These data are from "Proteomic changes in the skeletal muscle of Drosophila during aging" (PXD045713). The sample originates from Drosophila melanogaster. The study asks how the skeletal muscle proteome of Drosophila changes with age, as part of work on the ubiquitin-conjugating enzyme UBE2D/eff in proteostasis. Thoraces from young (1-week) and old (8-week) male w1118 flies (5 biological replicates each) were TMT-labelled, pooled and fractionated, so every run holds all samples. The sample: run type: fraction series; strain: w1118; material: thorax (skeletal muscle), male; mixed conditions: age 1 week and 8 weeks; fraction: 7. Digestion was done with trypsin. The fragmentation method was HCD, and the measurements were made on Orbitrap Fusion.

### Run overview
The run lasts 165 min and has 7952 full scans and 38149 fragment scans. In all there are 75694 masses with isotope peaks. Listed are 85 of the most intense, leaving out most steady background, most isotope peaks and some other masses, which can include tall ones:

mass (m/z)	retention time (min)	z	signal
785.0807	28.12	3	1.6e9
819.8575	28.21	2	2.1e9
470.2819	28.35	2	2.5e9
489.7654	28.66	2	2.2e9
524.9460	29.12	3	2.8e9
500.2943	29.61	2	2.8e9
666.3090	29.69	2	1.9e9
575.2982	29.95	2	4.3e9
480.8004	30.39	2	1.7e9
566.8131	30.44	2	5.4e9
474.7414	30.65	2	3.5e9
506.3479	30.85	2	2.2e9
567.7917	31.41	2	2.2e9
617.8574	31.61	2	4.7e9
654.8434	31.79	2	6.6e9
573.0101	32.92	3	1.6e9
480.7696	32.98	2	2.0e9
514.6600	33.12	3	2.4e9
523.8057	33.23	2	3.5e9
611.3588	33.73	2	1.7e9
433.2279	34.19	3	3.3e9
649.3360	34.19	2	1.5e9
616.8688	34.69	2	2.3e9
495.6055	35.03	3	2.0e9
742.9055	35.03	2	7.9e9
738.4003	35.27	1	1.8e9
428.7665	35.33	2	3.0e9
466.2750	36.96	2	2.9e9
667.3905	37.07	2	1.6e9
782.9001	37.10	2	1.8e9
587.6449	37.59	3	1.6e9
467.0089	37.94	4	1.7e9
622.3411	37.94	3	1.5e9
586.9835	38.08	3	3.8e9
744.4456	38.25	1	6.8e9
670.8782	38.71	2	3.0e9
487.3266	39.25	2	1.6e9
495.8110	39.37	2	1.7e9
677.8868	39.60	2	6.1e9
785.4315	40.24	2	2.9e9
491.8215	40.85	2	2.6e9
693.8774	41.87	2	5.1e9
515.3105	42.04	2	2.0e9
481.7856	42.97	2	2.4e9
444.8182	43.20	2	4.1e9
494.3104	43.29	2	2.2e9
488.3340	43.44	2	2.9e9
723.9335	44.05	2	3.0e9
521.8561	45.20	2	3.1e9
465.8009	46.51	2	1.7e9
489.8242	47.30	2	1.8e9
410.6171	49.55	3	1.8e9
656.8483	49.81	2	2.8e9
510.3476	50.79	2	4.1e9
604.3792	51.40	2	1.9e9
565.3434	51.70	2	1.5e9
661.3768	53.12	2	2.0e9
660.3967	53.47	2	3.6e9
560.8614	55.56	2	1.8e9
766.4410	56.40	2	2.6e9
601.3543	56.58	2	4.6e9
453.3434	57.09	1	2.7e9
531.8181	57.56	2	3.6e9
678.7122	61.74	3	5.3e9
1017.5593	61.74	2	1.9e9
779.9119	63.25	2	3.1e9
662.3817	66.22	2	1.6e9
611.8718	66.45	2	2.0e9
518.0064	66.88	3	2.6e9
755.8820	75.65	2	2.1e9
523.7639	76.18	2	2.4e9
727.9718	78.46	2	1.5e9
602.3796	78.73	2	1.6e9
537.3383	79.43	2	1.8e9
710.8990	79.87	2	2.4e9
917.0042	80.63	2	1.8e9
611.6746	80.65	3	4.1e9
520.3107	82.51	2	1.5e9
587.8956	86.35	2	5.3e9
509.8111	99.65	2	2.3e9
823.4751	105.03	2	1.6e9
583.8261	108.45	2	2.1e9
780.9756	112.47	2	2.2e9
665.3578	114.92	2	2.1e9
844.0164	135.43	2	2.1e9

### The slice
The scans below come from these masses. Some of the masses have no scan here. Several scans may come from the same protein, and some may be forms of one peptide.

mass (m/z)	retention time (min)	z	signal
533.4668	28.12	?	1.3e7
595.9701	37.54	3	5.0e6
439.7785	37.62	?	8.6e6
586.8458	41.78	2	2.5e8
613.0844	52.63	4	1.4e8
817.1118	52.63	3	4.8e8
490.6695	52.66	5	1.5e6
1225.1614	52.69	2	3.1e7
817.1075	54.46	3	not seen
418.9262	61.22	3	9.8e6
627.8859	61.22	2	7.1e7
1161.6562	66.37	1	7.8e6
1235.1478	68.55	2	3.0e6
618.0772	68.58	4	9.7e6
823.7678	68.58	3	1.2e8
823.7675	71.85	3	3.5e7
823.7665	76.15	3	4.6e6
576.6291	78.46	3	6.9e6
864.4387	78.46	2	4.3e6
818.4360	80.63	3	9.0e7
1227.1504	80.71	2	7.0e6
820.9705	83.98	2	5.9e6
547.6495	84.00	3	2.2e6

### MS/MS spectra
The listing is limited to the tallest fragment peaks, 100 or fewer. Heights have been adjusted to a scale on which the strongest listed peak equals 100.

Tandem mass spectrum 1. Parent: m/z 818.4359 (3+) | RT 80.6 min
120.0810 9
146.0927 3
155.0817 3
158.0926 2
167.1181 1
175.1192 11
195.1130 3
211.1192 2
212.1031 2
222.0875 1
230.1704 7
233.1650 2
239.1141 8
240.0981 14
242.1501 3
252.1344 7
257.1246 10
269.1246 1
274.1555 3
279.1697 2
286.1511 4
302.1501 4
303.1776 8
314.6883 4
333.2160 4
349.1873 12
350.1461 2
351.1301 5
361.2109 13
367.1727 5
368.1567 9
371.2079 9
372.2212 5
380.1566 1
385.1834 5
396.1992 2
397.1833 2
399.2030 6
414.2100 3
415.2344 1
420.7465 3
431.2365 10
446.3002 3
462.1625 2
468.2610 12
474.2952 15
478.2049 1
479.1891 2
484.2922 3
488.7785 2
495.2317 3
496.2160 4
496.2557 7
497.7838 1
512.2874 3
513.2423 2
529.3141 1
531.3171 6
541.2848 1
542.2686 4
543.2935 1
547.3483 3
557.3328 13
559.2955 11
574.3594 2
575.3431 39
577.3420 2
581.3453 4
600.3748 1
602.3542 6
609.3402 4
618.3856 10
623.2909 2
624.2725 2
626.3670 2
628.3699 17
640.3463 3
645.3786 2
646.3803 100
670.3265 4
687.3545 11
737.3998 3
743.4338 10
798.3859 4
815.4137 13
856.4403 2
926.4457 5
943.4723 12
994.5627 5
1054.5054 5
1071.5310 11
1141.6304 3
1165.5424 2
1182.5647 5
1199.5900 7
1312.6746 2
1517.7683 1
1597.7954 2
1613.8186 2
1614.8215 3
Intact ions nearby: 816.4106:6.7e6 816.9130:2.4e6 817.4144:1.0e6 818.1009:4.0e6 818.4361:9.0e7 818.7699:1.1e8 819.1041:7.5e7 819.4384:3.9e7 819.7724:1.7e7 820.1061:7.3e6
Proposed sequence: [TMT6plex]-MLTAPPPGFLQQQQQQQQR
Estimated confidence: 0.99
Peak assignments: 175.1192: y1 | 303.1776: y2 | 431.2365: y3 | 559.2955: y4 | 687.3545: y5 | 815.4137: y6 | 943.4723: y7 | 1071.5310: y8 | 1199.5900: y9 | 1312.6746: y10 | 1613.8186: y13 | 361.2109: b1 | 474.2952: b2 | 575.3431: b3 | 646.3803: b4 | 743.4338: b5 | 994.5627: b8 | 1141.6304: b9 | 158.0926: y1-NH3 | 286.1511: y2-NH3 | 414.2100: y3-NH3 | 541.2848: y4-H2O | 542.2686: y4-NH3 | 670.3265: y5-NH3 | 798.3859: y6-NH3 | 926.4457: y7-NH3 | 1054.5054: y8-NH3 | 1182.5647: y9-NH3 | 557.3328: b3-H2O | 628.3699: b4-H2O | 333.2160: a1 | 446.3002: a2 | 547.3483: a3 | 618.3856: a4 | 155.0817: PG internal | 167.1181: PP-CO internal | 195.1130: PP internal | 242.1501: LQ internal | 252.1344: PPG internal | 257.1246: QQ internal | 302.1501: PGF internal | 349.1873: PPPG internal | 385.1834: QQQ internal | 399.2030: PPGF internal | 415.2344: PGFL internal | 496.2557: PPPGF internal | 512.2874: PPGFL internal | 513.2423: QQQQ internal | 543.2935: PGFLQ internal | 609.3402: PPPGFL internal | 640.3463: PPGFLQ internal | 120.0810: imm F | 230.1704: whole tag | 1614.8215: y13 iso1

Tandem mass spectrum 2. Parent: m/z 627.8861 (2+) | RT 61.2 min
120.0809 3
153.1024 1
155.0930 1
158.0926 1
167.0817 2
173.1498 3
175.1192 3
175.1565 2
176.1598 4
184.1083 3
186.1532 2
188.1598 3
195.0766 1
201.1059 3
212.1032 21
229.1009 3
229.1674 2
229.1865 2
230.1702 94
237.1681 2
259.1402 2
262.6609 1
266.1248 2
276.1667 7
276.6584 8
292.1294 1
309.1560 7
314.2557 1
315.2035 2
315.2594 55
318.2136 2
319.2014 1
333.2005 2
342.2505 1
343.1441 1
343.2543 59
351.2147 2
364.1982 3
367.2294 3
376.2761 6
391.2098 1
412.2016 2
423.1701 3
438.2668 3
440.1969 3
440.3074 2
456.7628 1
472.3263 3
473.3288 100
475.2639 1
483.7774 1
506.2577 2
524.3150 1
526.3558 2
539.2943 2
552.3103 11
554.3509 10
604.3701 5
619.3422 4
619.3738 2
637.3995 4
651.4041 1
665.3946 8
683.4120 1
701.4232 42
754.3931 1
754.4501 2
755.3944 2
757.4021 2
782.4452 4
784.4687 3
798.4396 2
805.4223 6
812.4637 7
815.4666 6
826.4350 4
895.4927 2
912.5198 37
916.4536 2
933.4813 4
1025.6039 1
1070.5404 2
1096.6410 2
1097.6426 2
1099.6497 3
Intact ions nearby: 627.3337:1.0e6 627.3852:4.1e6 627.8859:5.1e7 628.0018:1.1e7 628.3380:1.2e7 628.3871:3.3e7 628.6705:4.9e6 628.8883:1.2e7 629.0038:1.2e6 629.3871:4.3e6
Proposed sequence: [TMT6plex]-IPNPMPK[TMT6plex]
Estimated confidence: 0.99
Peak assignments: 376.2761: y1 | 473.3288: y2 | 604.3701: y3 | 701.4232: y4 | 351.2147: y4(2+) | 815.4666: y5 | 912.5198: y6 | 456.7628: y6(2+) | 343.2543: b1 | 440.3074: b2 | 554.3509: b3 | 651.4041: b4 | 782.4452: b5 | 683.4120: y4-H2O | 798.4396: y5-NH3 | 895.4927: y6-NH3 | 315.2594: a1 | 526.3558: a3 | 754.4501: a5 | 619.3738: precursor-NH3(2+) | 184.1083: PN-CO internal | 201.1059: PM-CO internal | 212.1032: PN internal | 229.1009: PM internal | 309.1560: PNP internal | 343.1441: NPM internal | 440.1969: PNPM internal | 230.1702: whole tag
Probable co-eluting peptide: [TMT6plex]-HANLFHQWLTETR, 3+, precursor 628.00. Ions: 175.1192: y1 | 276.1667: y2 | 438.2668: b2 | 506.2577: y4 | 552.3103: b3 | 619.3422: y5 | 665.3946: b4 | 805.4223: y6 | 812.4637: b5 | 933.4813: y7 | 1070.5404: y8

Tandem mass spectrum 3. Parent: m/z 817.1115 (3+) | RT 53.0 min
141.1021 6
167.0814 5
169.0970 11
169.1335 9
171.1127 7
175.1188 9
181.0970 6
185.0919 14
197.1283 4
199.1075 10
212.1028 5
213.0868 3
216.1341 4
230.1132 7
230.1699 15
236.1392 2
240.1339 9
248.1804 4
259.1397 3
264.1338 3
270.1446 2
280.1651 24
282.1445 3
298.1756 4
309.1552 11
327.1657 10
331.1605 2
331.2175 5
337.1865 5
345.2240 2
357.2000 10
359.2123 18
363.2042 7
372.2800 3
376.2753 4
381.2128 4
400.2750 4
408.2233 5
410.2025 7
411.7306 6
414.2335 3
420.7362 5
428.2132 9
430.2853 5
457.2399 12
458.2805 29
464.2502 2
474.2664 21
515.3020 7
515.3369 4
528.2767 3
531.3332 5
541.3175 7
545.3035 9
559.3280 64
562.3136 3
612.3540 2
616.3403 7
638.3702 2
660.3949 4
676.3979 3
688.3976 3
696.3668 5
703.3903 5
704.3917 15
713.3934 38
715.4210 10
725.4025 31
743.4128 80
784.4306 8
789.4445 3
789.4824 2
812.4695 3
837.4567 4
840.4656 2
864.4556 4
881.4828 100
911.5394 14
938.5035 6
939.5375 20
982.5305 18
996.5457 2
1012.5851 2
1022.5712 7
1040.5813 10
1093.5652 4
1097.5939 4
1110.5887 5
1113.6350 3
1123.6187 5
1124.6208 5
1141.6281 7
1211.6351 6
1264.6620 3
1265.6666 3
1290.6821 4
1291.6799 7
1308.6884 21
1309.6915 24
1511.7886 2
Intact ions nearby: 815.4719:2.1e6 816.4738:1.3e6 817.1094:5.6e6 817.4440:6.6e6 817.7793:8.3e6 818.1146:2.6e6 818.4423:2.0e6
Proposed sequence: [TMT6plex]-EVTPSPVTTPTQTPAPAAPTTR
Estimated confidence: 0.99
Peak assignments: 175.1188: y1 | 474.2664: y4 | 545.3035: y5 | 616.3403: y6 | 713.3934: y7 | 357.2000: y7(2+) | 784.4306: y8 | 881.4828: y9 | 982.5305: y10 | 1110.5887: y11 | 1211.6351: y12 | 1308.6884: y13 | 359.2123: b1 | 458.2805: b2 | 559.3280: b3 | 743.4128: b5 | 840.4656: b6 | 939.5375: b7 | 1040.5813: b8 | 1141.6281: b9 | 259.1397: y2-NH3 | 457.2399: y4-NH3 | 528.2767: y5-NH3 | 696.3668: y7-NH3 | 864.4556: y9-NH3 | 1093.5652: y11-NH3 | 1290.6821: y13-H2O | 541.3175: b3-H2O | 638.3702: b4-H2O | 725.4025: b5-H2O | 1022.5712: b8-H2O | 1123.6187: b9-H2O | 331.2175: a1 | 430.2853: a2 | 531.3332: a3 | 715.4210: a5 | 812.4695: a6 | 911.5394: a7 | 1012.5851: a8 | 1113.6350: a9 | 141.1021: PA-CO internal | 167.0814: PS-H2O internal | 169.0970: PA internal | 169.1335: PV-CO internal | 171.1127: TP-CO internal | 181.0970: TP-H2O internal | 185.0919: PS internal | 197.1283: PV internal | 199.1075: TP internal | 212.1028: TQ-H2O internal | 230.1132: TQ internal | 240.1339: APA internal | 264.1338: PSP-H2O internal | 270.1446: TPA internal | 280.1651: VTP-H2O internal | 282.1445: PSP internal | 298.1756: VTP internal | 309.1552: PTQ-H2O internal | 327.1657: PTQ internal | 331.1605: TQT internal | 337.1865: PAPA internal | 381.2128: PSPV internal | 408.2233: PAPAA internal | 428.2132: TPTQ internal | 230.1699: whole tag | 1124.6208: b9-H2O iso1 | 1309.6915: y13 iso1

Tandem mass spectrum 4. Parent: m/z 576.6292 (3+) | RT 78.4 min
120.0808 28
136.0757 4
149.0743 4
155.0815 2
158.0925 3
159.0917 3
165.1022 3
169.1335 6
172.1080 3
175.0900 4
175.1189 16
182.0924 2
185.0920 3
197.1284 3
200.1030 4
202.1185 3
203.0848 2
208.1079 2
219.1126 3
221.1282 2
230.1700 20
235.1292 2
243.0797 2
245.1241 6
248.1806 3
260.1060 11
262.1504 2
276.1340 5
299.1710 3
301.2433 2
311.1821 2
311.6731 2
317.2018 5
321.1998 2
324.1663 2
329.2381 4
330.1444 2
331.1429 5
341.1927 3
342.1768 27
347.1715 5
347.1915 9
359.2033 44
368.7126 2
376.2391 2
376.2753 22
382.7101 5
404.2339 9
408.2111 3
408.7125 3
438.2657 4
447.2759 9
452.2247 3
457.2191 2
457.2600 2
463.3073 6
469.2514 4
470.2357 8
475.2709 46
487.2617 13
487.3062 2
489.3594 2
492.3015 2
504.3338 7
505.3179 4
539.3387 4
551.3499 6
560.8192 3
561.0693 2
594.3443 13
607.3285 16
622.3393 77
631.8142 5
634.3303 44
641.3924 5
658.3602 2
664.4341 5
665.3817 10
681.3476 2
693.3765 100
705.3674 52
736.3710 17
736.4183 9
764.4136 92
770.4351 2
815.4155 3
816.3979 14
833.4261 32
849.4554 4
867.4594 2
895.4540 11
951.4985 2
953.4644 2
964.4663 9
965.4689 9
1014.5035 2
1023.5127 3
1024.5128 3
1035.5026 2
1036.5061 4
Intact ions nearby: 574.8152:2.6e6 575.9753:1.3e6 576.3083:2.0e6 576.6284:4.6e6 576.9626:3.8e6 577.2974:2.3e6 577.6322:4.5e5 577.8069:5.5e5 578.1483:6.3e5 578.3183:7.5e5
Proposed sequence: [TMT6plex]-SSAFAAMQAFQPSR
Estimated confidence: 0.99
Peak assignments: 175.1189: y1 | 262.1504: y2 | 359.2033: y3 | 487.2617: y4 | 634.3303: y5 | 705.3674: y6 | 833.4261: y7 | 964.4663: y8 | 1035.5026: y9 | 317.2018: b1 | 404.2339: b2 | 475.2709: b3 | 622.3393: b4 | 693.3765: b5 | 764.4136: b6 | 895.4540: b7 | 1023.5127: b8 | 158.0925: y1-NH3 | 245.1241: y2-NH3 | 341.1927: y3-H2O | 342.1768: y3-NH3 | 469.2514: y4-H2O | 470.2357: y4-NH3 | 235.1292: y4-H2O(2+) | 815.4155: y7-H2O | 816.3979: y7-NH3 | 408.2111: y7-H2O(2+) | 457.2600: b3-H2O | 376.2391: a2 | 447.2759: a3 | 594.3443: a4 | 665.3817: a5 | 736.4183: a6 | 867.4594: a7 | 172.1080: QA-CO internal | 175.0900: AM-CO internal | 185.0920: PS internal | 200.1030: QA internal | 203.0848: AM internal | 219.1126: AF internal | 260.1060: MQ internal | 276.1340: FQ internal | 331.1429: AMQ internal | 347.1715: QAF internal | 120.0808: imm F | 230.1700: whole tag | 965.4689: y8 iso1 | 1024.5128: b8 iso1

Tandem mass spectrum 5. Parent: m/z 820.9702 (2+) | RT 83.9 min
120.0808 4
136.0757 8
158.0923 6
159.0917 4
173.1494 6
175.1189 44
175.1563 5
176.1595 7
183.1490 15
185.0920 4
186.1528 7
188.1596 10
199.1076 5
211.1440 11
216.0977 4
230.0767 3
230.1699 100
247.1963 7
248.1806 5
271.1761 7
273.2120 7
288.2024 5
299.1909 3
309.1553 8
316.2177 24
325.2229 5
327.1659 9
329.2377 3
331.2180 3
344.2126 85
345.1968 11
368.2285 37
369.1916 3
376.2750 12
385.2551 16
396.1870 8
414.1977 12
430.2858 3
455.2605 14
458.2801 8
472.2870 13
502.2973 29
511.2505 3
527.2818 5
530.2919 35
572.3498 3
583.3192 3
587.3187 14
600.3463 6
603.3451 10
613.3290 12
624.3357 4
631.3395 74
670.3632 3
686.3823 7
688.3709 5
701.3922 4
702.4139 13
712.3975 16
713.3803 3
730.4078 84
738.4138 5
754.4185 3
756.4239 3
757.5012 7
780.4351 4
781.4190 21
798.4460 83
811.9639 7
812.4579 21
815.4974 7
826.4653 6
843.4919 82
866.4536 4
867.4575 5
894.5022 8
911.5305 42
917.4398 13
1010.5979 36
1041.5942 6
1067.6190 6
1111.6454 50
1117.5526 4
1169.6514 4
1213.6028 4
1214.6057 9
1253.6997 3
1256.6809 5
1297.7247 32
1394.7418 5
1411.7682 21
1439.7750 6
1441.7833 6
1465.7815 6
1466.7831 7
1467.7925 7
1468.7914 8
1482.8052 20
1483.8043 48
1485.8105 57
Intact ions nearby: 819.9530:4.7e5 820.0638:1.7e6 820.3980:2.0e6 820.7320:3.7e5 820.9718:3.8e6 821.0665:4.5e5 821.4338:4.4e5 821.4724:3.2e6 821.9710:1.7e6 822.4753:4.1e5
Proposed sequence: [TMT6plex]-NWTVLPTQSPIR
Estimated confidence: 0.99
Peak assignments: 175.1189: y1 | 288.2024: y2 | 385.2551: y3 | 472.2870: y4 | 600.3463: y5 | 701.3922: y6 | 798.4460: y7 | 911.5305: y8 | 1010.5979: y9 | 1111.6454: y10 | 1297.7247: y11 | 344.2126: b1 | 530.2919: b2 | 631.3395: b3 | 730.4078: b4 | 843.4919: b5 | 1041.5942: b7 | 1169.6514: b8 | 1256.6809: b9 | 158.0923: y1-NH3 | 271.1761: y2-NH3 | 368.2285: y3-NH3 | 455.2605: y4-NH3 | 583.3192: y5-NH3 | 780.4351: y7-H2O | 781.4190: y7-NH3 | 894.5022: y8-NH3 | 613.3290: b3-H2O | 712.3975: b4-H2O | 713.3803: b4-NH3 | 826.4653: b5-NH3 | 316.2177: a1 | 502.2973: a2 | 603.3451: a3 | 702.4139: a4 | 815.4974: a5 | 811.9639: precursor-H2O(2+) | 812.4579: precursor-NH3(2+) | 183.1490: LP-CO internal | 185.0920: SP internal | 199.1076: PT internal | 211.1440: LP internal | 216.0977: QS internal | 309.1553: PTQ-H2O internal | 327.1659: PTQ internal | 414.1977: PTQS internal | 511.2505: PTQSP internal | 624.3357: PTQSPI internal | 159.0917: imm W | 230.1699: whole tag

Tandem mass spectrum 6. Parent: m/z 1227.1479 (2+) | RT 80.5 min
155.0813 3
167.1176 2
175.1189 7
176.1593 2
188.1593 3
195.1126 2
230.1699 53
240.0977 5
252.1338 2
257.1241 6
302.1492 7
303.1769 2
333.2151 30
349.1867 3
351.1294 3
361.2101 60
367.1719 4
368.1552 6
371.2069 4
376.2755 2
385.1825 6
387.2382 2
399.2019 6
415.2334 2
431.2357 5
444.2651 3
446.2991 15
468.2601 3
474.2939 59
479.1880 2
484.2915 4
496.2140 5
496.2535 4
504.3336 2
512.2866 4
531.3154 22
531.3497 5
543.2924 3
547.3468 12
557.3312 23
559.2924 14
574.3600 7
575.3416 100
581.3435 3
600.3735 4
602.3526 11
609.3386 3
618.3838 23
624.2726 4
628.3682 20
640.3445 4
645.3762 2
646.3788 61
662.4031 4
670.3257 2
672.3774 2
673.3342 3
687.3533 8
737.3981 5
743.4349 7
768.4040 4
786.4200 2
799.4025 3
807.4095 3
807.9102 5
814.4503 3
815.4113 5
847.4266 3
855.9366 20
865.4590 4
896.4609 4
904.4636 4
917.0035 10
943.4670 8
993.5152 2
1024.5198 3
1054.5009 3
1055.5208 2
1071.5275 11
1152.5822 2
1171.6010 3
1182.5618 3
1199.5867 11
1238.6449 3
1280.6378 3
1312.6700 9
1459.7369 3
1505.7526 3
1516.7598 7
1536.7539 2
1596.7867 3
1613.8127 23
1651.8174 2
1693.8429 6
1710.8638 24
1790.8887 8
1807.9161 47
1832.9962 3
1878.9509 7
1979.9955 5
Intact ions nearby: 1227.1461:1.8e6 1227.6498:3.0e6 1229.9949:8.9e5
The same neutral mass as scan 1, at another charge and at about the same time. Recurring here: that scan's y4, y5, y6, y7, y8, y9, y10 and y13.
Proposed sequence: [TMT6plex]-MLTAPPPGFLQQQQQQQQR
Estimated confidence: 0.99
Peak assignments: 175.1189: y1 | 303.1769: y2 | 431.2357: y3 | 559.2924: y4 | 687.3533: y5 | 815.4113: y6 | 943.4670: y7 | 1071.5275: y8 | 1199.5867: y9 | 1312.6700: y10 | 1459.7369: y11 | 1516.7598: y12 | 1613.8127: y13 | 807.4095: y13(2+) | 1710.8638: y14 | 855.9366: y14(2+) | 1807.9161: y15 | 904.4636: y15(2+) | 1878.9509: y16 | 1979.9955: y17 | 361.2101: b1 | 474.2939: b2 | 575.3416: b3 | 646.3788: b4 | 743.4349: b5 | 670.3257: y5-NH3 | 1054.5009: y8-NH3 | 1182.5618: y9-NH3 | 1596.7867: y13-NH3 | 1693.8429: y14-NH3 | 847.4266: y14-NH3(2+) | 1790.8887: y15-NH3 | 557.3312: b3-H2O | 628.3682: b4-H2O | 333.2151: a1 | 446.2991: a2 | 547.3468: a3 | 618.3838: a4 | 155.0813: PG internal | 167.1176: PP-CO internal | 195.1126: PP internal | 252.1338: PPG internal | 257.1241: QQ internal | 302.1492: PGF internal | 349.1867: PPPG internal | 385.1825: QQQ internal | 399.2019: PPGF internal | 415.2334: PGFL internal | 496.2535: PPPGF internal | 512.2866: PPGFL internal | 543.2924: PGFLQ internal | 609.3386: PPPGFL internal | 640.3445: PPGFLQ internal | 230.1699: whole tag | 807.9102: y13(2+) iso1

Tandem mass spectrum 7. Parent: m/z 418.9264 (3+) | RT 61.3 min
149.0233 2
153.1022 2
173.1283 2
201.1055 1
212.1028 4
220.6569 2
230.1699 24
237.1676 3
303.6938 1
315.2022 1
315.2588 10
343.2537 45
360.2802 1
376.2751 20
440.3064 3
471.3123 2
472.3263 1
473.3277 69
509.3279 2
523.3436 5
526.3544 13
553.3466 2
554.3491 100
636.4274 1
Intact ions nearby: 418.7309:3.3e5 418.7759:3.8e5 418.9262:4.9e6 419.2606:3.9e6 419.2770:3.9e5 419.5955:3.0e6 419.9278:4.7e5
The same neutral mass as scan 2, in a different charge state and at about the same time. Shared peaks include that scan's b1, b2, b3, y1 and y2.
Proposed sequence: [TMT6plex]-IPNPMPK[TMT6plex]
Estimated confidence: 0.95
Peak assignments: 376.2751: y1 | 473.3277: y2 | 237.1676: y2(2+) | 343.2537: b1 | 440.3064: b2 | 554.3491: b3 | 315.2588: a1 | 526.3544: a3 | 212.1028: PN internal | 230.1699: whole tag

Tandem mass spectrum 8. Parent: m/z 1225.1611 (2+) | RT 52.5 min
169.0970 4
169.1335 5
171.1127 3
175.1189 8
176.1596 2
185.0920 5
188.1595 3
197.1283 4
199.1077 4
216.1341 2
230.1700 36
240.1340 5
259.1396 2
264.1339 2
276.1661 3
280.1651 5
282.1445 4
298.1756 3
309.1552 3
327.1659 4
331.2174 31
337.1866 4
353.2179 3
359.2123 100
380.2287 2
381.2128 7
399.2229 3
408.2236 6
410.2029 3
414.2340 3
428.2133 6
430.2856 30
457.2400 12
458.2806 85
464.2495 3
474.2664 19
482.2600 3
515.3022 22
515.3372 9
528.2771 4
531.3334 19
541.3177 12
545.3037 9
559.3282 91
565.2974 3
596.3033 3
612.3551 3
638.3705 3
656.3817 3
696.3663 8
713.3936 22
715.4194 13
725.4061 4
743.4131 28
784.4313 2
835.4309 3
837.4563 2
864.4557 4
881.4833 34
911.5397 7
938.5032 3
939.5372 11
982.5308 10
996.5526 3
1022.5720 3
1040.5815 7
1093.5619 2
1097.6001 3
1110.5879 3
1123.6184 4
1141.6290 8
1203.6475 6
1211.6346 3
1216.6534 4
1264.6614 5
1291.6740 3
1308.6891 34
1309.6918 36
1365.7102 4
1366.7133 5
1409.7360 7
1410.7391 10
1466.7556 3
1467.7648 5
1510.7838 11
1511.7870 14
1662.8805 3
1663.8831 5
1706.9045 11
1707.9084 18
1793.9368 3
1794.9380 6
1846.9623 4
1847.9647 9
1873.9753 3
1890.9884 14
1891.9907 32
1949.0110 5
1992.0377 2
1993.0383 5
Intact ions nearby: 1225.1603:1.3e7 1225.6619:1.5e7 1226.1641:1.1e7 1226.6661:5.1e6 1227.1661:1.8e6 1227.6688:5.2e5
The same neutral mass as scan 3, in a different charge state. Recurring here: that scan's y5, y7, y8, y9, y10, y11, y12 and y13.
Proposed sequence: [TMT6plex]-EVTPSPVTTPTQTPAPAAPTTR
Estimated confidence: 0.99
Peak assignments: 175.1189: y1 | 276.1661: y2 | 474.2664: y4 | 545.3037: y5 | 713.3936: y7 | 784.4313: y8 | 881.4833: y9 | 982.5308: y10 | 1110.5879: y11 | 1211.6346: y12 | 1308.6891: y13 | 1409.7360: y14 | 1510.7838: y15 | 1706.9045: y17 | 1793.9368: y18 | 1890.9884: y19 | 1992.0377: y20 | 359.2123: b1 | 458.2806: b2 | 559.3282: b3 | 656.3817: b4 | 743.4131: b5 | 939.5372: b7 | 1040.5815: b8 | 1141.6290: b9 | 259.1396: y2-NH3 | 457.2400: y4-NH3 | 528.2771: y5-NH3 | 696.3663: y7-NH3 | 864.4557: y9-NH3 | 1093.5619: y11-NH3 | 1291.6740: y13-NH3 | 1873.9753: y19-NH3 | 541.3177: b3-H2O | 638.3705: b4-H2O | 725.4061: b5-H2O | 1022.5720: b8-H2O | 1123.6184: b9-H2O | 331.2174: a1 | 430.2856: a2 | 531.3334: a3 | 715.4194: a5 | 911.5397: a7 | 1216.6534: precursor-NH3(2+) | 169.0970: PA internal | 169.1335: PV-CO internal | 171.1127: TP-CO internal | 185.0920: PS internal | 197.1283: PV internal | 199.1077: TP internal | 240.1340: APA internal | 264.1339: PSP-H2O internal | 280.1651: VTP-H2O internal | 282.1445: PSP internal | 298.1756: VTP internal | 309.1552: PTQ-H2O internal | 327.1659: PTQ internal | 337.1866: PAPA internal | 381.2128: PSPV internal | 399.2229: PVTT internal | 408.2236: PAPAA internal | 428.2133: TPTQ internal | 482.2600: PSPVT internal | 596.3033: PTQTPA internal | 230.1700: whole tag | 1309.6918: y13 iso1 | 1410.7391: y14 iso1 | 1511.7870: y15 iso1 | 1707.9084: y17 iso1 | 1891.9907: y19 iso1 | 1993.0383: y20 iso1

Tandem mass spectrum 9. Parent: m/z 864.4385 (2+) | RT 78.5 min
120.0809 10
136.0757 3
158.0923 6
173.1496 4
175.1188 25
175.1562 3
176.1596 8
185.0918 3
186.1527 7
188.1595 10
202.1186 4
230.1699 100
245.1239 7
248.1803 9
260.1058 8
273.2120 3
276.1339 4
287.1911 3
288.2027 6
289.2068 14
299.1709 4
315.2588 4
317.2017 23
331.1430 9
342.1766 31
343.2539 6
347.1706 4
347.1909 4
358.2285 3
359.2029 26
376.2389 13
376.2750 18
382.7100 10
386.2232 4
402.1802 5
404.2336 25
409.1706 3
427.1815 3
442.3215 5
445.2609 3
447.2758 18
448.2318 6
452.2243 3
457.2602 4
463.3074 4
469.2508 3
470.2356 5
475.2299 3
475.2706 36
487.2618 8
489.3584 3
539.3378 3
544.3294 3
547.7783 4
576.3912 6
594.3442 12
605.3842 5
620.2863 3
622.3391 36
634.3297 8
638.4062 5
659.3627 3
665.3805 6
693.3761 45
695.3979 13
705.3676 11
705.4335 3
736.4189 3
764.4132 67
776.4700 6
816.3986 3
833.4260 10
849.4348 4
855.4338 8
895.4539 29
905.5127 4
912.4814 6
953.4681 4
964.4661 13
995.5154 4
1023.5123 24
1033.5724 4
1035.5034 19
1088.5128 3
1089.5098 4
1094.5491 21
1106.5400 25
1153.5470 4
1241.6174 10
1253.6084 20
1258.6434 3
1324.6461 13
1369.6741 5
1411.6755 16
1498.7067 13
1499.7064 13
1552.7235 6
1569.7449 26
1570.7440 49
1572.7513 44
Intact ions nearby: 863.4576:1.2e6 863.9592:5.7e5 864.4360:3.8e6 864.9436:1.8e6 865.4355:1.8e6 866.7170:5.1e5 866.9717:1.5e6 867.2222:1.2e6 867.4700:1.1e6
The same neutral mass as scan 4, at another charge and at about the same time. Shared peaks include that scan's y1, y3, y4, y5, y6, y7, y8 and y9.
Proposed sequence: [TMT6plex]-SSAFAAMQAFQPSR
Estimated confidence: 0.99
Peak assignments: 175.1188: y1 | 359.2029: y3 | 487.2618: y4 | 634.3297: y5 | 705.3676: y6 | 833.4260: y7 | 964.4661: y8 | 1035.5034: y9 | 1106.5400: y10 | 1253.6084: y11 | 1324.6461: y12 | 1411.6755: y13 | 317.2017: b1 | 404.2336: b2 | 475.2706: b3 | 622.3391: b4 | 693.3761: b5 | 764.4132: b6 | 895.4539: b7 | 1023.5123: b8 | 1094.5491: b9 | 1241.6174: b10 | 1369.6741: b11 | 158.0923: y1-NH3 | 245.1239: y2-NH3 | 342.1766: y3-NH3 | 469.2508: y4-H2O | 470.2356: y4-NH3 | 816.3986: y7-NH3 | 1089.5098: y10-NH3 | 386.2232: b2-H2O | 457.2602: b3-H2O | 289.2068: a1 | 376.2389: a2 | 447.2758: a3 | 594.3442: a4 | 665.3805: a5 | 736.4189: a6 | 995.5154: a8 | 855.4338: precursor-H2O(2+) | 185.0918: PS internal | 260.1058: MQ internal | 276.1339: FQ internal | 331.1430: AMQ internal | 347.1706: QAF internal | 402.1802: AAMQ internal | 475.2299: QAFQ internal | 120.0809: imm F | 230.1699: whole tag

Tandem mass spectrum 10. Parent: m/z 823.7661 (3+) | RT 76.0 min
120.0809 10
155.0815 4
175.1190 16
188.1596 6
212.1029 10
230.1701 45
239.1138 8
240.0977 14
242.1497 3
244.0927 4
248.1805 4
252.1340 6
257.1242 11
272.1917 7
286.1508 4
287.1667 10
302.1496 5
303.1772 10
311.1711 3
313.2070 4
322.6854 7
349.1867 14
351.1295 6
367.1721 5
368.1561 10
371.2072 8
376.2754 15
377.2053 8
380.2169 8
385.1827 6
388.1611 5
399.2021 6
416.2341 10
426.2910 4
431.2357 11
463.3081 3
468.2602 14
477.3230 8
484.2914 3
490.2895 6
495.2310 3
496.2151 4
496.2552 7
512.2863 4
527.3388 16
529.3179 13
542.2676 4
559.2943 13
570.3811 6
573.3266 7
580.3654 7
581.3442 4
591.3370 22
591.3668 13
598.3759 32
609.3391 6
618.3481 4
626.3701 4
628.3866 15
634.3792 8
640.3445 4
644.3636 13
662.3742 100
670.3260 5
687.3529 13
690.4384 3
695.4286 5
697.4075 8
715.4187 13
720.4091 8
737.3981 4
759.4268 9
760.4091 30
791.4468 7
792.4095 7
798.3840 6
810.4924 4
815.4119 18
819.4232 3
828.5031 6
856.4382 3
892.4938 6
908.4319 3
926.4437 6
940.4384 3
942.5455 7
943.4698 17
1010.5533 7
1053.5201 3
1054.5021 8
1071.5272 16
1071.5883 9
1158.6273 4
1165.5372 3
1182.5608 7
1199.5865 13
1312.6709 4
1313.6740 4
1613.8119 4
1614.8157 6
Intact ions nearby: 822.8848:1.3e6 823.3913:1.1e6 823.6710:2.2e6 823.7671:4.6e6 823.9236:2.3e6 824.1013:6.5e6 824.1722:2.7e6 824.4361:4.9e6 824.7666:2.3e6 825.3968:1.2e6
Against scan 1, this peptide measures about 15.99 Da heavier. The peaks in common include scan 1's y4, y5, y6, y7, y8, y9, y10 and y13. Moved by the same mass: that scan's b1 to 377.2053, b2 to 490.2895, b3 to 591.3370, b4 to 662.3742, b5 to 759.4268.
Proposed sequence: [TMT6plex]-M[Oxidation]LTAPPPGFLQQQQQQQQR
Estimated confidence: 0.99
Peak assignments: 175.1190: y1 | 303.1772: y2 | 431.2357: y3 | 559.2943: y4 | 687.3529: y5 | 815.4119: y6 | 943.4698: y7 | 1071.5272: y8 | 1199.5865: y9 | 1312.6709: y10 | 1613.8119: y13 | 377.2053: b1 | 490.2895: b2 | 591.3370: b3 | 662.3742: b4 | 759.4268: b5 | 1010.5533: b8 | 286.1508: y2-NH3 | 542.2676: y4-NH3 | 670.3260: y5-NH3 | 798.3840: y6-NH3 | 926.4437: y7-NH3 | 1054.5021: y8-NH3 | 1182.5608: y9-NH3 | 426.2910: b2-CH4SO | 527.3388: b3-CH4SO | 573.3266: b3-H2O | 598.3759: b4-CH4SO | 644.3636: b4-H2O | 695.4286: b5-CH4SO | 634.3792: a4 | 252.1340: PPG internal | 302.1496: PGF internal | 349.1867: PPPG internal | 385.1827: QQQ internal | 399.2021: PPGF internal | 496.2552: PPPGF internal | 512.2863: PPGFL internal | 609.3391: PPPGFL internal | 640.3445: PPGFLQ internal | 120.0809: imm F | 230.1701: whole tag | 1313.6740: y10 iso1 | 1614.8157: y13 iso1

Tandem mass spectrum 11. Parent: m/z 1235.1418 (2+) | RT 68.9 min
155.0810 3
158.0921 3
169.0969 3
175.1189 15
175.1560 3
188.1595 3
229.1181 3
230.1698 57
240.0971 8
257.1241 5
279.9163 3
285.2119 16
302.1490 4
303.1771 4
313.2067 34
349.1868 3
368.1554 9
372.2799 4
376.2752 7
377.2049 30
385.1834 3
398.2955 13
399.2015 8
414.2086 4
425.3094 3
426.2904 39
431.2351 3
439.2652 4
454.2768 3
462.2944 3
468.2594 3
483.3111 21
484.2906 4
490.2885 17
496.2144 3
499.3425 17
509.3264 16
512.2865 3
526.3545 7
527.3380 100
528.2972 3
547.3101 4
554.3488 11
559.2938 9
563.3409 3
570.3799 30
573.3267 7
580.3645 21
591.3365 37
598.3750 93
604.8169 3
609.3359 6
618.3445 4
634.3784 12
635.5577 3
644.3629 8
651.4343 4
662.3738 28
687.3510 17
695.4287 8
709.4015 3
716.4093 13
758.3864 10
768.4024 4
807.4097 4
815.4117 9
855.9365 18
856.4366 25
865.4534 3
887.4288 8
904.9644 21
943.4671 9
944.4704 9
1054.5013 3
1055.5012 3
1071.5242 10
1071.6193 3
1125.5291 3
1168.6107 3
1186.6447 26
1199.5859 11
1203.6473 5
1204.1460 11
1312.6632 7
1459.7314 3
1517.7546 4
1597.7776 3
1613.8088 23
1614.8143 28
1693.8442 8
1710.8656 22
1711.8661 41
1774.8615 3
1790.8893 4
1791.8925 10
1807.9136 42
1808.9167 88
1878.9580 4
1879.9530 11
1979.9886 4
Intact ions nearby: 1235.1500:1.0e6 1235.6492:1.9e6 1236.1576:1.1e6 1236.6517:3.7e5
Same neutral mass as scan 10, in a different charge state, but 7 min earlier. Shared peaks include scan 10's y4, y5, y6, y7, y8, y9, y10 and y13.
Proposed sequence: [TMT6plex]-M[Oxidation]LTAPPPGFLQQQQQQQQR
Estimated confidence: 0.99
Peak assignments: 175.1189: y1 | 303.1771: y2 | 431.2351: y3 | 559.2938: y4 | 687.3510: y5 | 815.4117: y6 | 943.4671: y7 | 1071.5242: y8 | 1199.5859: y9 | 1312.6632: y10 | 1459.7314: y11 | 1613.8088: y13 | 807.4097: y13(2+) | 1710.8656: y14 | 855.9365: y14(2+) | 1807.9136: y15 | 1878.9580: y16 | 1979.9886: y17 | 377.2049: b1 | 490.2885: b2 | 591.3365: b3 | 662.3738: b4 | 158.0921: y1-NH3 | 414.2086: y3-NH3 | 1054.5013: y8-NH3 | 1693.8442: y14-NH3 | 1790.8893: y15-NH3 | 426.2904: b2-CH4SO | 527.3380: b3-CH4SO | 573.3267: b3-H2O | 598.3750: b4-CH4SO | 644.3629: b4-H2O | 695.4287: b5-CH4SO | 462.2944: a2 | 563.3409: a3 | 634.3784: a4 | 302.1490: PGF internal | 349.1868: PPPG internal | 385.1834: QQQ internal | 399.2015: PPGF internal | 512.2865: PPGFL internal | 609.3359: PPPGFL internal | 230.1698: whole tag | 856.4366: y14(2+) iso1 | 944.4704: y7 iso1 | 1055.5012: y8-NH3 iso1 | 1614.8143: y13 iso1 | 1711.8661: y14 iso1 | 1808.9167: y15 iso1

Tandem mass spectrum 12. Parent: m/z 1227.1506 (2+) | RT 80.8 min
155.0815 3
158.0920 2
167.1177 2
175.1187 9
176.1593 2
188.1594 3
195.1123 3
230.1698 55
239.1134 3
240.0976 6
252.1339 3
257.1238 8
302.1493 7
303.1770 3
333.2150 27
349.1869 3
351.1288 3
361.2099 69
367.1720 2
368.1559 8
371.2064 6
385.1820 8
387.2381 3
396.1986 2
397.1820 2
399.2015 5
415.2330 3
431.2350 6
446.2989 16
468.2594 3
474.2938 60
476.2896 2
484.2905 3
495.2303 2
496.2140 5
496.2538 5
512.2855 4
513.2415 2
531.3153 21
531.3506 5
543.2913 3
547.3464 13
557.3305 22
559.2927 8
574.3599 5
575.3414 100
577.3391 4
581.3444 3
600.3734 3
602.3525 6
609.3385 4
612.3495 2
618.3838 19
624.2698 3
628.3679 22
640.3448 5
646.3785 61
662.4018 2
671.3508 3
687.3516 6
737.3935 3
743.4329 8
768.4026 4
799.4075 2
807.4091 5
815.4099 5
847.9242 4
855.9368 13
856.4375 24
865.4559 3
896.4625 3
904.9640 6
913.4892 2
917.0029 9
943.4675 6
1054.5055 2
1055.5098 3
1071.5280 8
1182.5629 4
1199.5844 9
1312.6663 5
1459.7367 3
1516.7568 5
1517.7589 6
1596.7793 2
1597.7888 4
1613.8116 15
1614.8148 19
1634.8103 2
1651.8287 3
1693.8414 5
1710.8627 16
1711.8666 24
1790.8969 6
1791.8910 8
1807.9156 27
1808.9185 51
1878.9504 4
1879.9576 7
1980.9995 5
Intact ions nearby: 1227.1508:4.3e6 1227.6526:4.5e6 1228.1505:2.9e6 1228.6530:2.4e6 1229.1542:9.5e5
The same neutral mass as scan 1, in a different charge state and at about the same time. The peaks in common include scan 1's y4, y5, y6, y7, y8, y9, y10 and y13.
Proposed sequence: [TMT6plex]-MLTAPPPGFLQQQQQQQQR
Estimated confidence: 0.99
Peak assignments: 175.1187: y1 | 303.1770: y2 | 431.2350: y3 | 559.2927: y4 | 687.3516: y5 | 815.4099: y6 | 943.4675: y7 | 1071.5280: y8 | 1199.5844: y9 | 1312.6663: y10 | 1459.7367: y11 | 1516.7568: y12 | 1613.8116: y13 | 807.4091: y13(2+) | 1710.8627: y14 | 855.9368: y14(2+) | 1807.9156: y15 | 1878.9504: y16 | 361.2099: b1 | 474.2938: b2 | 575.3414: b3 | 646.3785: b4 | 743.4329: b5 | 158.0920: y1-NH3 | 1054.5055: y8-NH3 | 1182.5629: y9-NH3 | 1596.7793: y13-NH3 | 1693.8414: y14-NH3 | 1790.8969: y15-NH3 | 557.3305: b3-H2O | 628.3679: b4-H2O | 333.2150: a1 | 446.2989: a2 | 547.3464: a3 | 618.3838: a4 | 155.0815: PG internal | 167.1177: PP-CO internal | 195.1123: PP internal | 252.1339: PPG internal | 257.1238: QQ internal | 302.1493: PGF internal | 349.1869: PPPG internal | 385.1820: QQQ internal | 399.2015: PPGF internal | 415.2330: PGFL internal | 496.2538: PPPGF internal | 512.2855: PPGFL internal | 513.2415: QQQQ internal | 543.2913: PGFLQ internal | 609.3385: PPPGFL internal | 640.3448: PPGFLQ internal | 671.3508: PGFLQQ internal | 230.1698: whole tag | 856.4375: y14(2+) iso1 | 1055.5098: y8-NH3 iso1 | 1517.7589: y12 iso1 | 1597.7888: y13-NH3 iso1 | 1614.8148: y13 iso1 | 1711.8666: y14 iso1 | 1791.8910: y15-NH3 iso1 | 1808.9185: y15 iso1 | 1879.9576: y16 iso1

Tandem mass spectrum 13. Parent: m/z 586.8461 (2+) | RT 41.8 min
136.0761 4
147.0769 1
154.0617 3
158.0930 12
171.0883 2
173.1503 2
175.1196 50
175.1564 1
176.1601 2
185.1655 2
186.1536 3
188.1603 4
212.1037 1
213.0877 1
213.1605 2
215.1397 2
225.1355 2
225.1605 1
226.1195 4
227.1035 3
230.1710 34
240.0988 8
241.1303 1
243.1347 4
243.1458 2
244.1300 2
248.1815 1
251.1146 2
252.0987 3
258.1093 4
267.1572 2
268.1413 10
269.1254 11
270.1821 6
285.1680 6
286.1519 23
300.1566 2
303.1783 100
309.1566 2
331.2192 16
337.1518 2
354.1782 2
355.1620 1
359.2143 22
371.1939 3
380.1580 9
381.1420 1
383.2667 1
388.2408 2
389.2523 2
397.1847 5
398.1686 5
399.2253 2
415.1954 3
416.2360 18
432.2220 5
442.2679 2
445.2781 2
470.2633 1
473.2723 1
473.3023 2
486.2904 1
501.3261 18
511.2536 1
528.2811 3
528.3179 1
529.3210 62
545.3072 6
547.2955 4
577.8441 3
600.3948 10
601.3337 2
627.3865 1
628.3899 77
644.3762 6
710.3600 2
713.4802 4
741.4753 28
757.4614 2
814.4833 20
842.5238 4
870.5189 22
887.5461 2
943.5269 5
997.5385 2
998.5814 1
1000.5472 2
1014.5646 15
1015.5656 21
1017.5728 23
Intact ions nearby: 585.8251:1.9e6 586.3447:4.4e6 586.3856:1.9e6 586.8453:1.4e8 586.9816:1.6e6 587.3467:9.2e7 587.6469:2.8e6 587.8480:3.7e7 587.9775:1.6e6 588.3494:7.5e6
Proposed sequence: [TMT6plex]-EGLVIEQR
Estimated confidence: 0.99
Peak assignments: 175.1196: y1 | 303.1783: y2 | 432.2220: y3 | 545.3072: y4 | 644.3762: y5 | 757.4614: y6 | 814.4833: y7 | 359.2143: b1 | 416.2360: b2 | 529.3210: b3 | 628.3899: b4 | 741.4753: b5 | 870.5189: b6 | 998.5814: b7 | 158.0930: y1-NH3 | 285.1680: y2-H2O | 286.1519: y2-NH3 | 415.1954: y3-NH3 | 528.2811: y4-NH3 | 331.2192: a1 | 388.2408: a2 | 501.3261: a3 | 600.3948: a4 | 713.4802: a5 | 842.5238: a6 | 577.8441: precursor-H2O(2+) | 185.1655: LV-CO internal | 213.1605: LV internal | 215.1397: IE-CO internal | 240.0988: EQ-H2O internal | 243.1347: IE internal | 258.1093: EQ internal | 270.1821: GLV internal | 371.1939: IEQ internal | 383.2667: GLVI internal | 470.2633: VIEQ internal | 230.1710: whole tag

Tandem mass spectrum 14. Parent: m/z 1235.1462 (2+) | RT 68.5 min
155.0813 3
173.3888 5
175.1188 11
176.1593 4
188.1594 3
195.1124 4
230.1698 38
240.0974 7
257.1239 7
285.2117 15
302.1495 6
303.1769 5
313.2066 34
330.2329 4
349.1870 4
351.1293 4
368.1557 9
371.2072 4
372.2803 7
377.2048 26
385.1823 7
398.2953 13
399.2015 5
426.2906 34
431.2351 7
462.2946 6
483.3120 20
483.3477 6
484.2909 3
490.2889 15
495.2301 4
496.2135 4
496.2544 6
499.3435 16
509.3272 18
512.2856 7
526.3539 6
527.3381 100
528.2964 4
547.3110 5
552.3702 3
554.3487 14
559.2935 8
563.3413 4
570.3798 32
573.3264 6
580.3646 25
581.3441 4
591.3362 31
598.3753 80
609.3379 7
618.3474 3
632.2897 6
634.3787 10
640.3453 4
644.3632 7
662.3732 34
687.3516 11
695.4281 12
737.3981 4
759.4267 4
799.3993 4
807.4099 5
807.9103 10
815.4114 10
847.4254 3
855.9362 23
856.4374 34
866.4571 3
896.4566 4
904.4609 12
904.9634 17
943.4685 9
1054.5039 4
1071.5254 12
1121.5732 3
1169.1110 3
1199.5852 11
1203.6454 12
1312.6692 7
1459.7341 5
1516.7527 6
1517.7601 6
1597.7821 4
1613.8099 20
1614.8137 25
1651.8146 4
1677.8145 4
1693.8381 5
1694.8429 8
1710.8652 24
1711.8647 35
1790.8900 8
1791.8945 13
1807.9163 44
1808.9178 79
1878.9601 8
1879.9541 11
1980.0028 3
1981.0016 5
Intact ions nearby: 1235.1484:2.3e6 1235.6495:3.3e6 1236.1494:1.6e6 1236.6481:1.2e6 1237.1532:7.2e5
Same neutral mass as scan 10, in a different charge state, but 7 min earlier. Shared peaks include scan 10's y4, y5, y6, y7, y8, y9, y10 and y13.
Proposed sequence: [TMT6plex]-M[Oxidation]LTAPPPGFLQQQQQQQQR
Estimated confidence: 0.99
Peak assignments: 175.1188: y1 | 303.1769: y2 | 431.2351: y3 | 559.2935: y4 | 687.3516: y5 | 815.4114: y6 | 943.4685: y7 | 1071.5254: y8 | 1199.5852: y9 | 1312.6692: y10 | 1459.7341: y11 | 1516.7527: y12 | 1613.8099: y13 | 807.4099: y13(2+) | 1710.8652: y14 | 855.9362: y14(2+) | 1807.9163: y15 | 904.4609: y15(2+) | 1878.9601: y16 | 1980.0028: y17 | 377.2048: b1 | 490.2889: b2 | 591.3362: b3 | 662.3732: b4 | 759.4267: b5 | 1054.5039: y8-NH3 | 1693.8381: y14-NH3 | 847.4254: y14-NH3(2+) | 1790.8900: y15-NH3 | 426.2906: b2-CH4SO | 527.3381: b3-CH4SO | 573.3264: b3-H2O | 598.3753: b4-CH4SO | 644.3632: b4-H2O | 695.4281: b5-CH4SO | 462.2946: a2 | 563.3413: a3 | 634.3787: a4 | 302.1495: PGF internal | 349.1870: PPPG internal | 385.1823: QQQ internal | 399.2015: PPGF internal | 496.2544: PPPGF internal | 512.2856: PPGFL internal | 609.3379: PPPGFL internal | 640.3453: PPGFLQ internal | 230.1698: whole tag | 856.4374: y14(2+) iso1 | 904.9634: y15(2+) iso1 | 1517.7601: y12 iso1 | 1614.8137: y13 iso1 | 1694.8429: y14-NH3 iso1 | 1711.8647: y14 iso1 | 1791.8945: y15-NH3 iso1 | 1808.9178: y15 iso1 | 1879.9541: y16 iso1 | 1981.0016: y17 iso1

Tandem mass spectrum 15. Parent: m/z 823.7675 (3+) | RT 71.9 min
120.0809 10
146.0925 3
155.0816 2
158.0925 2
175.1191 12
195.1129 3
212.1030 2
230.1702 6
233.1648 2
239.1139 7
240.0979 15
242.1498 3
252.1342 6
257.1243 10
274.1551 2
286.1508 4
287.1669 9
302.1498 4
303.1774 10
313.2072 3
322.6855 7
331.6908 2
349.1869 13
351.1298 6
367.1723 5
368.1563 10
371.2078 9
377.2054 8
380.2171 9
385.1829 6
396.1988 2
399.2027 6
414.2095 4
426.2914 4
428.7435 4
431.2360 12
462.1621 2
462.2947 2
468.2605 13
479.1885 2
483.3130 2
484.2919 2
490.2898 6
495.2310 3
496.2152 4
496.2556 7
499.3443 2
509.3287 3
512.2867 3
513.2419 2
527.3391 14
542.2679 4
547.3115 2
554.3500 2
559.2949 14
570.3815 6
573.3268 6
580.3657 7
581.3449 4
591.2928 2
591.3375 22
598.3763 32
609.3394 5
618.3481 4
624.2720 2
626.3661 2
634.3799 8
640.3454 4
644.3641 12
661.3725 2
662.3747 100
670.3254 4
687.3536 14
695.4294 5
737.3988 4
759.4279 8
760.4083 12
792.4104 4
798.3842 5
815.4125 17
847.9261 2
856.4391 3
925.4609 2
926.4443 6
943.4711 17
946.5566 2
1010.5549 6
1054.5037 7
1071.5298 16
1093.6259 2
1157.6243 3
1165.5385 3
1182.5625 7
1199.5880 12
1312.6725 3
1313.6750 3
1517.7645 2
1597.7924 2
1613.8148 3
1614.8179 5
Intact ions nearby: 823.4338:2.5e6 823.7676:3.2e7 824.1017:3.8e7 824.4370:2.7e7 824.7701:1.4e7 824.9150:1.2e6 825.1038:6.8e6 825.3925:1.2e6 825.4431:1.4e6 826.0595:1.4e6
The same neutral mass as scan 14, in a different charge state, but 3 min later. The peaks in common include that scan's y4, y5, y6, y7, y8, y9, y10 and y13.
Proposed sequence: [TMT6plex]-M[Oxidation]LTAPPPGFLQQQQQQQQR
Estimated confidence: 0.99
Peak assignments: 175.1191: y1 | 303.1774: y2 | 431.2360: y3 | 559.2949: y4 | 687.3536: y5 | 815.4125: y6 | 943.4711: y7 | 1071.5298: y8 | 1199.5880: y9 | 1312.6725: y10 | 1613.8148: y13 | 377.2054: b1 | 490.2898: b2 | 591.3375: b3 | 662.3747: b4 | 759.4279: b5 | 1010.5549: b8 | 1157.6243: b9 | 158.0925: y1-NH3 | 286.1508: y2-NH3 | 414.2095: y3-NH3 | 542.2679: y4-NH3 | 670.3254: y5-NH3 | 798.3842: y6-NH3 | 926.4443: y7-NH3 | 1054.5037: y8-NH3 | 1182.5625: y9-NH3 | 426.2914: b2-CH4SO | 527.3391: b3-CH4SO | 573.3268: b3-H2O | 598.3763: b4-CH4SO | 644.3641: b4-H2O | 695.4294: b5-CH4SO | 946.5566: b8-CH4SO | 1093.6259: b9-CH4SO | 462.2947: a2 | 634.3799: a4 | 155.0816: PG internal | 195.1129: PP internal | 242.1498: LQ internal | 252.1342: PPG internal | 257.1243: QQ internal | 302.1498: PGF internal | 349.1869: PPPG internal | 385.1829: QQQ internal | 399.2027: PPGF internal | 496.2556: PPPGF internal | 512.2867: PPGFL internal | 513.2419: QQQQ internal | 609.3394: PPPGFL internal | 640.3454: PPGFLQ internal | 120.0809: imm F | 230.1702: whole tag | 1313.6750: y10 iso1 | 1614.8179: y13 iso1

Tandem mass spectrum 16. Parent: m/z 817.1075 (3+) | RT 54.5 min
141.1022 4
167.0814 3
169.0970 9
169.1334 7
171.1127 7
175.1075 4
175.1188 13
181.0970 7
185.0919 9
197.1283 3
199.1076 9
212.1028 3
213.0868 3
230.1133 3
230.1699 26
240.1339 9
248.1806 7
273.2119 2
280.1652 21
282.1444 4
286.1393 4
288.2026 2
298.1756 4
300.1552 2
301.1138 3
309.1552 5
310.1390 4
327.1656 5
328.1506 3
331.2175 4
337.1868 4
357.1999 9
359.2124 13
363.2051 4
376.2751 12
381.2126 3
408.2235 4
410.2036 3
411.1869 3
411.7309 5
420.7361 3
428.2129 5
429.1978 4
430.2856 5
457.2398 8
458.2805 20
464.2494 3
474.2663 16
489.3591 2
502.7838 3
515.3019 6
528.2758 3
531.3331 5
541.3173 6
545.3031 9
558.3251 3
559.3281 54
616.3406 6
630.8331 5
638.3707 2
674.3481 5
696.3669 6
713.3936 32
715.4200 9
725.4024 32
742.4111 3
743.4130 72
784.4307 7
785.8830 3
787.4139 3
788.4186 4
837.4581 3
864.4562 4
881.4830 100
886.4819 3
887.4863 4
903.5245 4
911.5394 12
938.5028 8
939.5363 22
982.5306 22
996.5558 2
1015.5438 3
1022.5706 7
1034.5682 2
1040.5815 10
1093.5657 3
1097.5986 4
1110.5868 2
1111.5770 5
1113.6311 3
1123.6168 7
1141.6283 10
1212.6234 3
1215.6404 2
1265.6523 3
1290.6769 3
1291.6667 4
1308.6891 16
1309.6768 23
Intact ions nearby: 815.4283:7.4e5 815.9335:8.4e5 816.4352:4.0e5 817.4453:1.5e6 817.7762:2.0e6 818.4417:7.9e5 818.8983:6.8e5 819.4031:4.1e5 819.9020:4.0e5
Same neutral mass as scan 8, at another charge, but 2 min later. The peaks in common include scan 8's y4, y5, y7, y8, y9, y10, y11 and y13.
Proposed sequence: [TMT6plex]-EVTPSPVTTPTQTPAPAAPTTR
Estimated confidence: 0.99
Peak assignments: 175.1188: y1 | 474.2663: y4 | 545.3031: y5 | 616.3406: y6 | 713.3936: y7 | 357.1999: y7(2+) | 784.4307: y8 | 881.4830: y9 | 982.5306: y10 | 1110.5868: y11 | 1308.6891: y13 | 359.2124: b1 | 458.2805: b2 | 559.3281: b3 | 743.4130: b5 | 939.5363: b7 | 1040.5815: b8 | 1141.6283: b9 | 457.2398: y4-NH3 | 528.2758: y5-NH3 | 696.3669: y7-NH3 | 864.4562: y9-NH3 | 1093.5657: y11-NH3 | 1290.6769: y13-H2O | 1291.6667: y13-NH3 | 541.3173: b3-H2O | 638.3707: b4-H2O | 725.4024: b5-H2O | 1022.5706: b8-H2O | 1123.6168: b9-H2O | 331.2175: a1 | 430.2856: a2 | 531.3331: a3 | 715.4200: a5 | 911.5394: a7 | 1113.6311: a9 | 141.1022: PA-CO internal | 167.0814: PS-H2O internal | 169.0970: PA internal | 169.1334: PV-CO internal | 171.1127: TP-CO internal | 181.0970: TP-H2O internal | 185.0919: PS internal | 197.1283: PV internal | 199.1076: TP internal | 212.1028: TQ-H2O internal | 230.1133: TQ internal | 240.1339: APA internal | 280.1652: VTP-H2O internal | 282.1444: PSP internal | 286.1393: TPS internal | 298.1756: VTP internal | 300.1552: TTP internal | 309.1552: PTQ-H2O internal | 327.1656: PTQ internal | 337.1868: PAPA internal | 381.2126: PSPV internal | 408.2235: PAPAA internal | 428.2129: TPTQ internal | 230.1699: whole tag

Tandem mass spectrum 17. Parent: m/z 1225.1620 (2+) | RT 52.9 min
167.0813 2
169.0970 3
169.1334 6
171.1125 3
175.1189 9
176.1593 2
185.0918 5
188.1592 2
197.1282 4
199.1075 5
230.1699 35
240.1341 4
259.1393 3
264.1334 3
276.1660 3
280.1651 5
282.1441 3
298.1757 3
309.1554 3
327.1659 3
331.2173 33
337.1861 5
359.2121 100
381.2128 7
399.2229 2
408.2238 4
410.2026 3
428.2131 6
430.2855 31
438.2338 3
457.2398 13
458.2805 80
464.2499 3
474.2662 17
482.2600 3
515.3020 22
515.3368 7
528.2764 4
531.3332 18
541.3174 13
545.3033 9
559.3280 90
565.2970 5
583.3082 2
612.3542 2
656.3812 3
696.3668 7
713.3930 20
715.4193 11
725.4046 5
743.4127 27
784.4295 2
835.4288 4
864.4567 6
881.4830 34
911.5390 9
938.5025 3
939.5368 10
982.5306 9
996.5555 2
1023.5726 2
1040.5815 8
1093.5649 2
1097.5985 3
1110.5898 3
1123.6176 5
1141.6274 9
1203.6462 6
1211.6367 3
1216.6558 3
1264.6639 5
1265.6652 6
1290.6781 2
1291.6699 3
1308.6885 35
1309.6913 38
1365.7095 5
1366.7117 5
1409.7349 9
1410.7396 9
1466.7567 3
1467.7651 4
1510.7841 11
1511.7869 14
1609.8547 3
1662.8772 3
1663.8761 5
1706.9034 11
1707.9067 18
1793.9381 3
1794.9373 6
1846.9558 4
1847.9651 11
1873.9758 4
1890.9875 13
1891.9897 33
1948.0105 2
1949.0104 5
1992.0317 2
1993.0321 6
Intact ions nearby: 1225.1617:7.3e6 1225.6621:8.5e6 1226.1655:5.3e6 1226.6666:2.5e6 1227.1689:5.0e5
The same precursor as scan 8 and at about the same time. Shared peaks include that scan's y12, y13, y14, y15, y17, y18, y19 and y20.
Proposed sequence: [TMT6plex]-EVTPSPVTTPTQTPAPAAPTTR
Estimated confidence: 0.99
Peak assignments: 175.1189: y1 | 276.1660: y2 | 474.2662: y4 | 545.3033: y5 | 713.3930: y7 | 784.4295: y8 | 881.4830: y9 | 982.5306: y10 | 1110.5898: y11 | 1211.6367: y12 | 1308.6885: y13 | 1409.7349: y14 | 1510.7841: y15 | 1609.8547: y16 | 1706.9034: y17 | 1793.9381: y18 | 1890.9875: y19 | 1992.0317: y20 | 359.2121: b1 | 458.2805: b2 | 559.3280: b3 | 656.3812: b4 | 743.4127: b5 | 939.5368: b7 | 1040.5815: b8 | 1141.6274: b9 | 259.1393: y2-NH3 | 457.2398: y4-NH3 | 528.2764: y5-NH3 | 696.3668: y7-NH3 | 864.4567: y9-NH3 | 1093.5649: y11-NH3 | 1290.6781: y13-H2O | 1291.6699: y13-NH3 | 1873.9758: y19-NH3 | 541.3174: b3-H2O | 725.4046: b5-H2O | 1123.6176: b9-H2O | 331.2173: a1 | 430.2855: a2 | 531.3332: a3 | 715.4193: a5 | 911.5390: a7 | 1216.6558: precursor-NH3(2+) | 167.0813: PS-H2O internal | 169.0970: PA internal | 169.1334: PV-CO internal | 171.1125: TP-CO internal | 185.0918: PS internal | 197.1282: PV internal | 199.1075: TP internal | 240.1341: APA internal | 264.1334: PSP-H2O internal | 280.1651: VTP-H2O internal | 282.1441: PSP internal | 298.1757: VTP internal | 309.1554: PTQ-H2O internal | 327.1659: PTQ internal | 337.1861: PAPA internal | 381.2128: PSPV internal | 399.2229: PVTT internal | 408.2238: PAPAA internal | 428.2131: TPTQ internal | 438.2338: PAAPT internal | 482.2600: PSPVT internal | 583.3082: PSPVTT internal | 230.1699: whole tag | 1309.6913: y13 iso1 | 1410.7396: y14 iso1 | 1511.7869: y15 iso1 | 1707.9067: y17 iso1

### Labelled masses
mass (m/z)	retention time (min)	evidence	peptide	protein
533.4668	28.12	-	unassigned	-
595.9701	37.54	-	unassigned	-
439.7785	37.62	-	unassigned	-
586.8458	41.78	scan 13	[TMT6plex]-EGLVIEQR	Zasp52
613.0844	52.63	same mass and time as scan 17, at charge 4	[TMT6plex]-EVTPSPVTTPTQTPAPAAPTTR	Zasp52
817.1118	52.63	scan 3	[TMT6plex]-EVTPSPVTTPTQTPAPAAPTTR	Zasp52
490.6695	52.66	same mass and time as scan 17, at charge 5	[TMT6plex]-EVTPSPVTTPTQTPAPAAPTTR	Zasp52
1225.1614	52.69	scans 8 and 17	[TMT6plex]-EVTPSPVTTPTQTPAPAAPTTR	Zasp52
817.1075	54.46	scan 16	[TMT6plex]-EVTPSPVTTPTQTPAPAAPTTR	Zasp52
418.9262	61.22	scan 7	[TMT6plex]-IPNPMPK[TMT6plex]	Zasp52
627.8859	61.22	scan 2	[TMT6plex]-IPNPMPK[TMT6plex]	Zasp52
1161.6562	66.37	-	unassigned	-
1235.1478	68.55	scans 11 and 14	[TMT6plex]-M[Oxidation]LTAPPPGFLQQQQQQQQR	Zasp52
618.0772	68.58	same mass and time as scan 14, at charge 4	[TMT6plex]-M[Oxidation]LTAPPPGFLQQQQQQQQR	Zasp52
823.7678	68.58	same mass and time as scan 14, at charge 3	[TMT6plex]-M[Oxidation]LTAPPPGFLQQQQQQQQR	Zasp52
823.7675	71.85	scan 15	[TMT6plex]-M[Oxidation]LTAPPPGFLQQQQQQQQR	Zasp52
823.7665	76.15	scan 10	[TMT6plex]-M[Oxidation]LTAPPPGFLQQQQQQQQR	Zasp52
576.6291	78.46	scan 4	[TMT6plex]-SSAFAAMQAFQPSR	Zasp52
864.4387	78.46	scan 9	[TMT6plex]-SSAFAAMQAFQPSR	Zasp52
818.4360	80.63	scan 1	[TMT6plex]-MLTAPPPGFLQQQQQQQQR	Zasp52
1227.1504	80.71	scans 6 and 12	[TMT6plex]-MLTAPPPGFLQQQQQQQQR	Zasp52
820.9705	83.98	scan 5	[TMT6plex]-NWTVLPTQSPIR	Zasp52
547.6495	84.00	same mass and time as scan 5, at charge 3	[TMT6plex]-NWTVLPTQSPIR	Zasp52

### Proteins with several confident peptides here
- Scans 1, 2, 3, 4, 5, 6, 7, 8, 9, 10, 11, 12, 13, 14, 15, 16 and 17: 6 peptides of PDZ and LIM domain protein Zasp (Zasp52, A1ZA47). These scans cover residues 760-781, 815-822, 853-859, 1100-1113, 1408-1419 and 1812-1830 of its 2194 residues.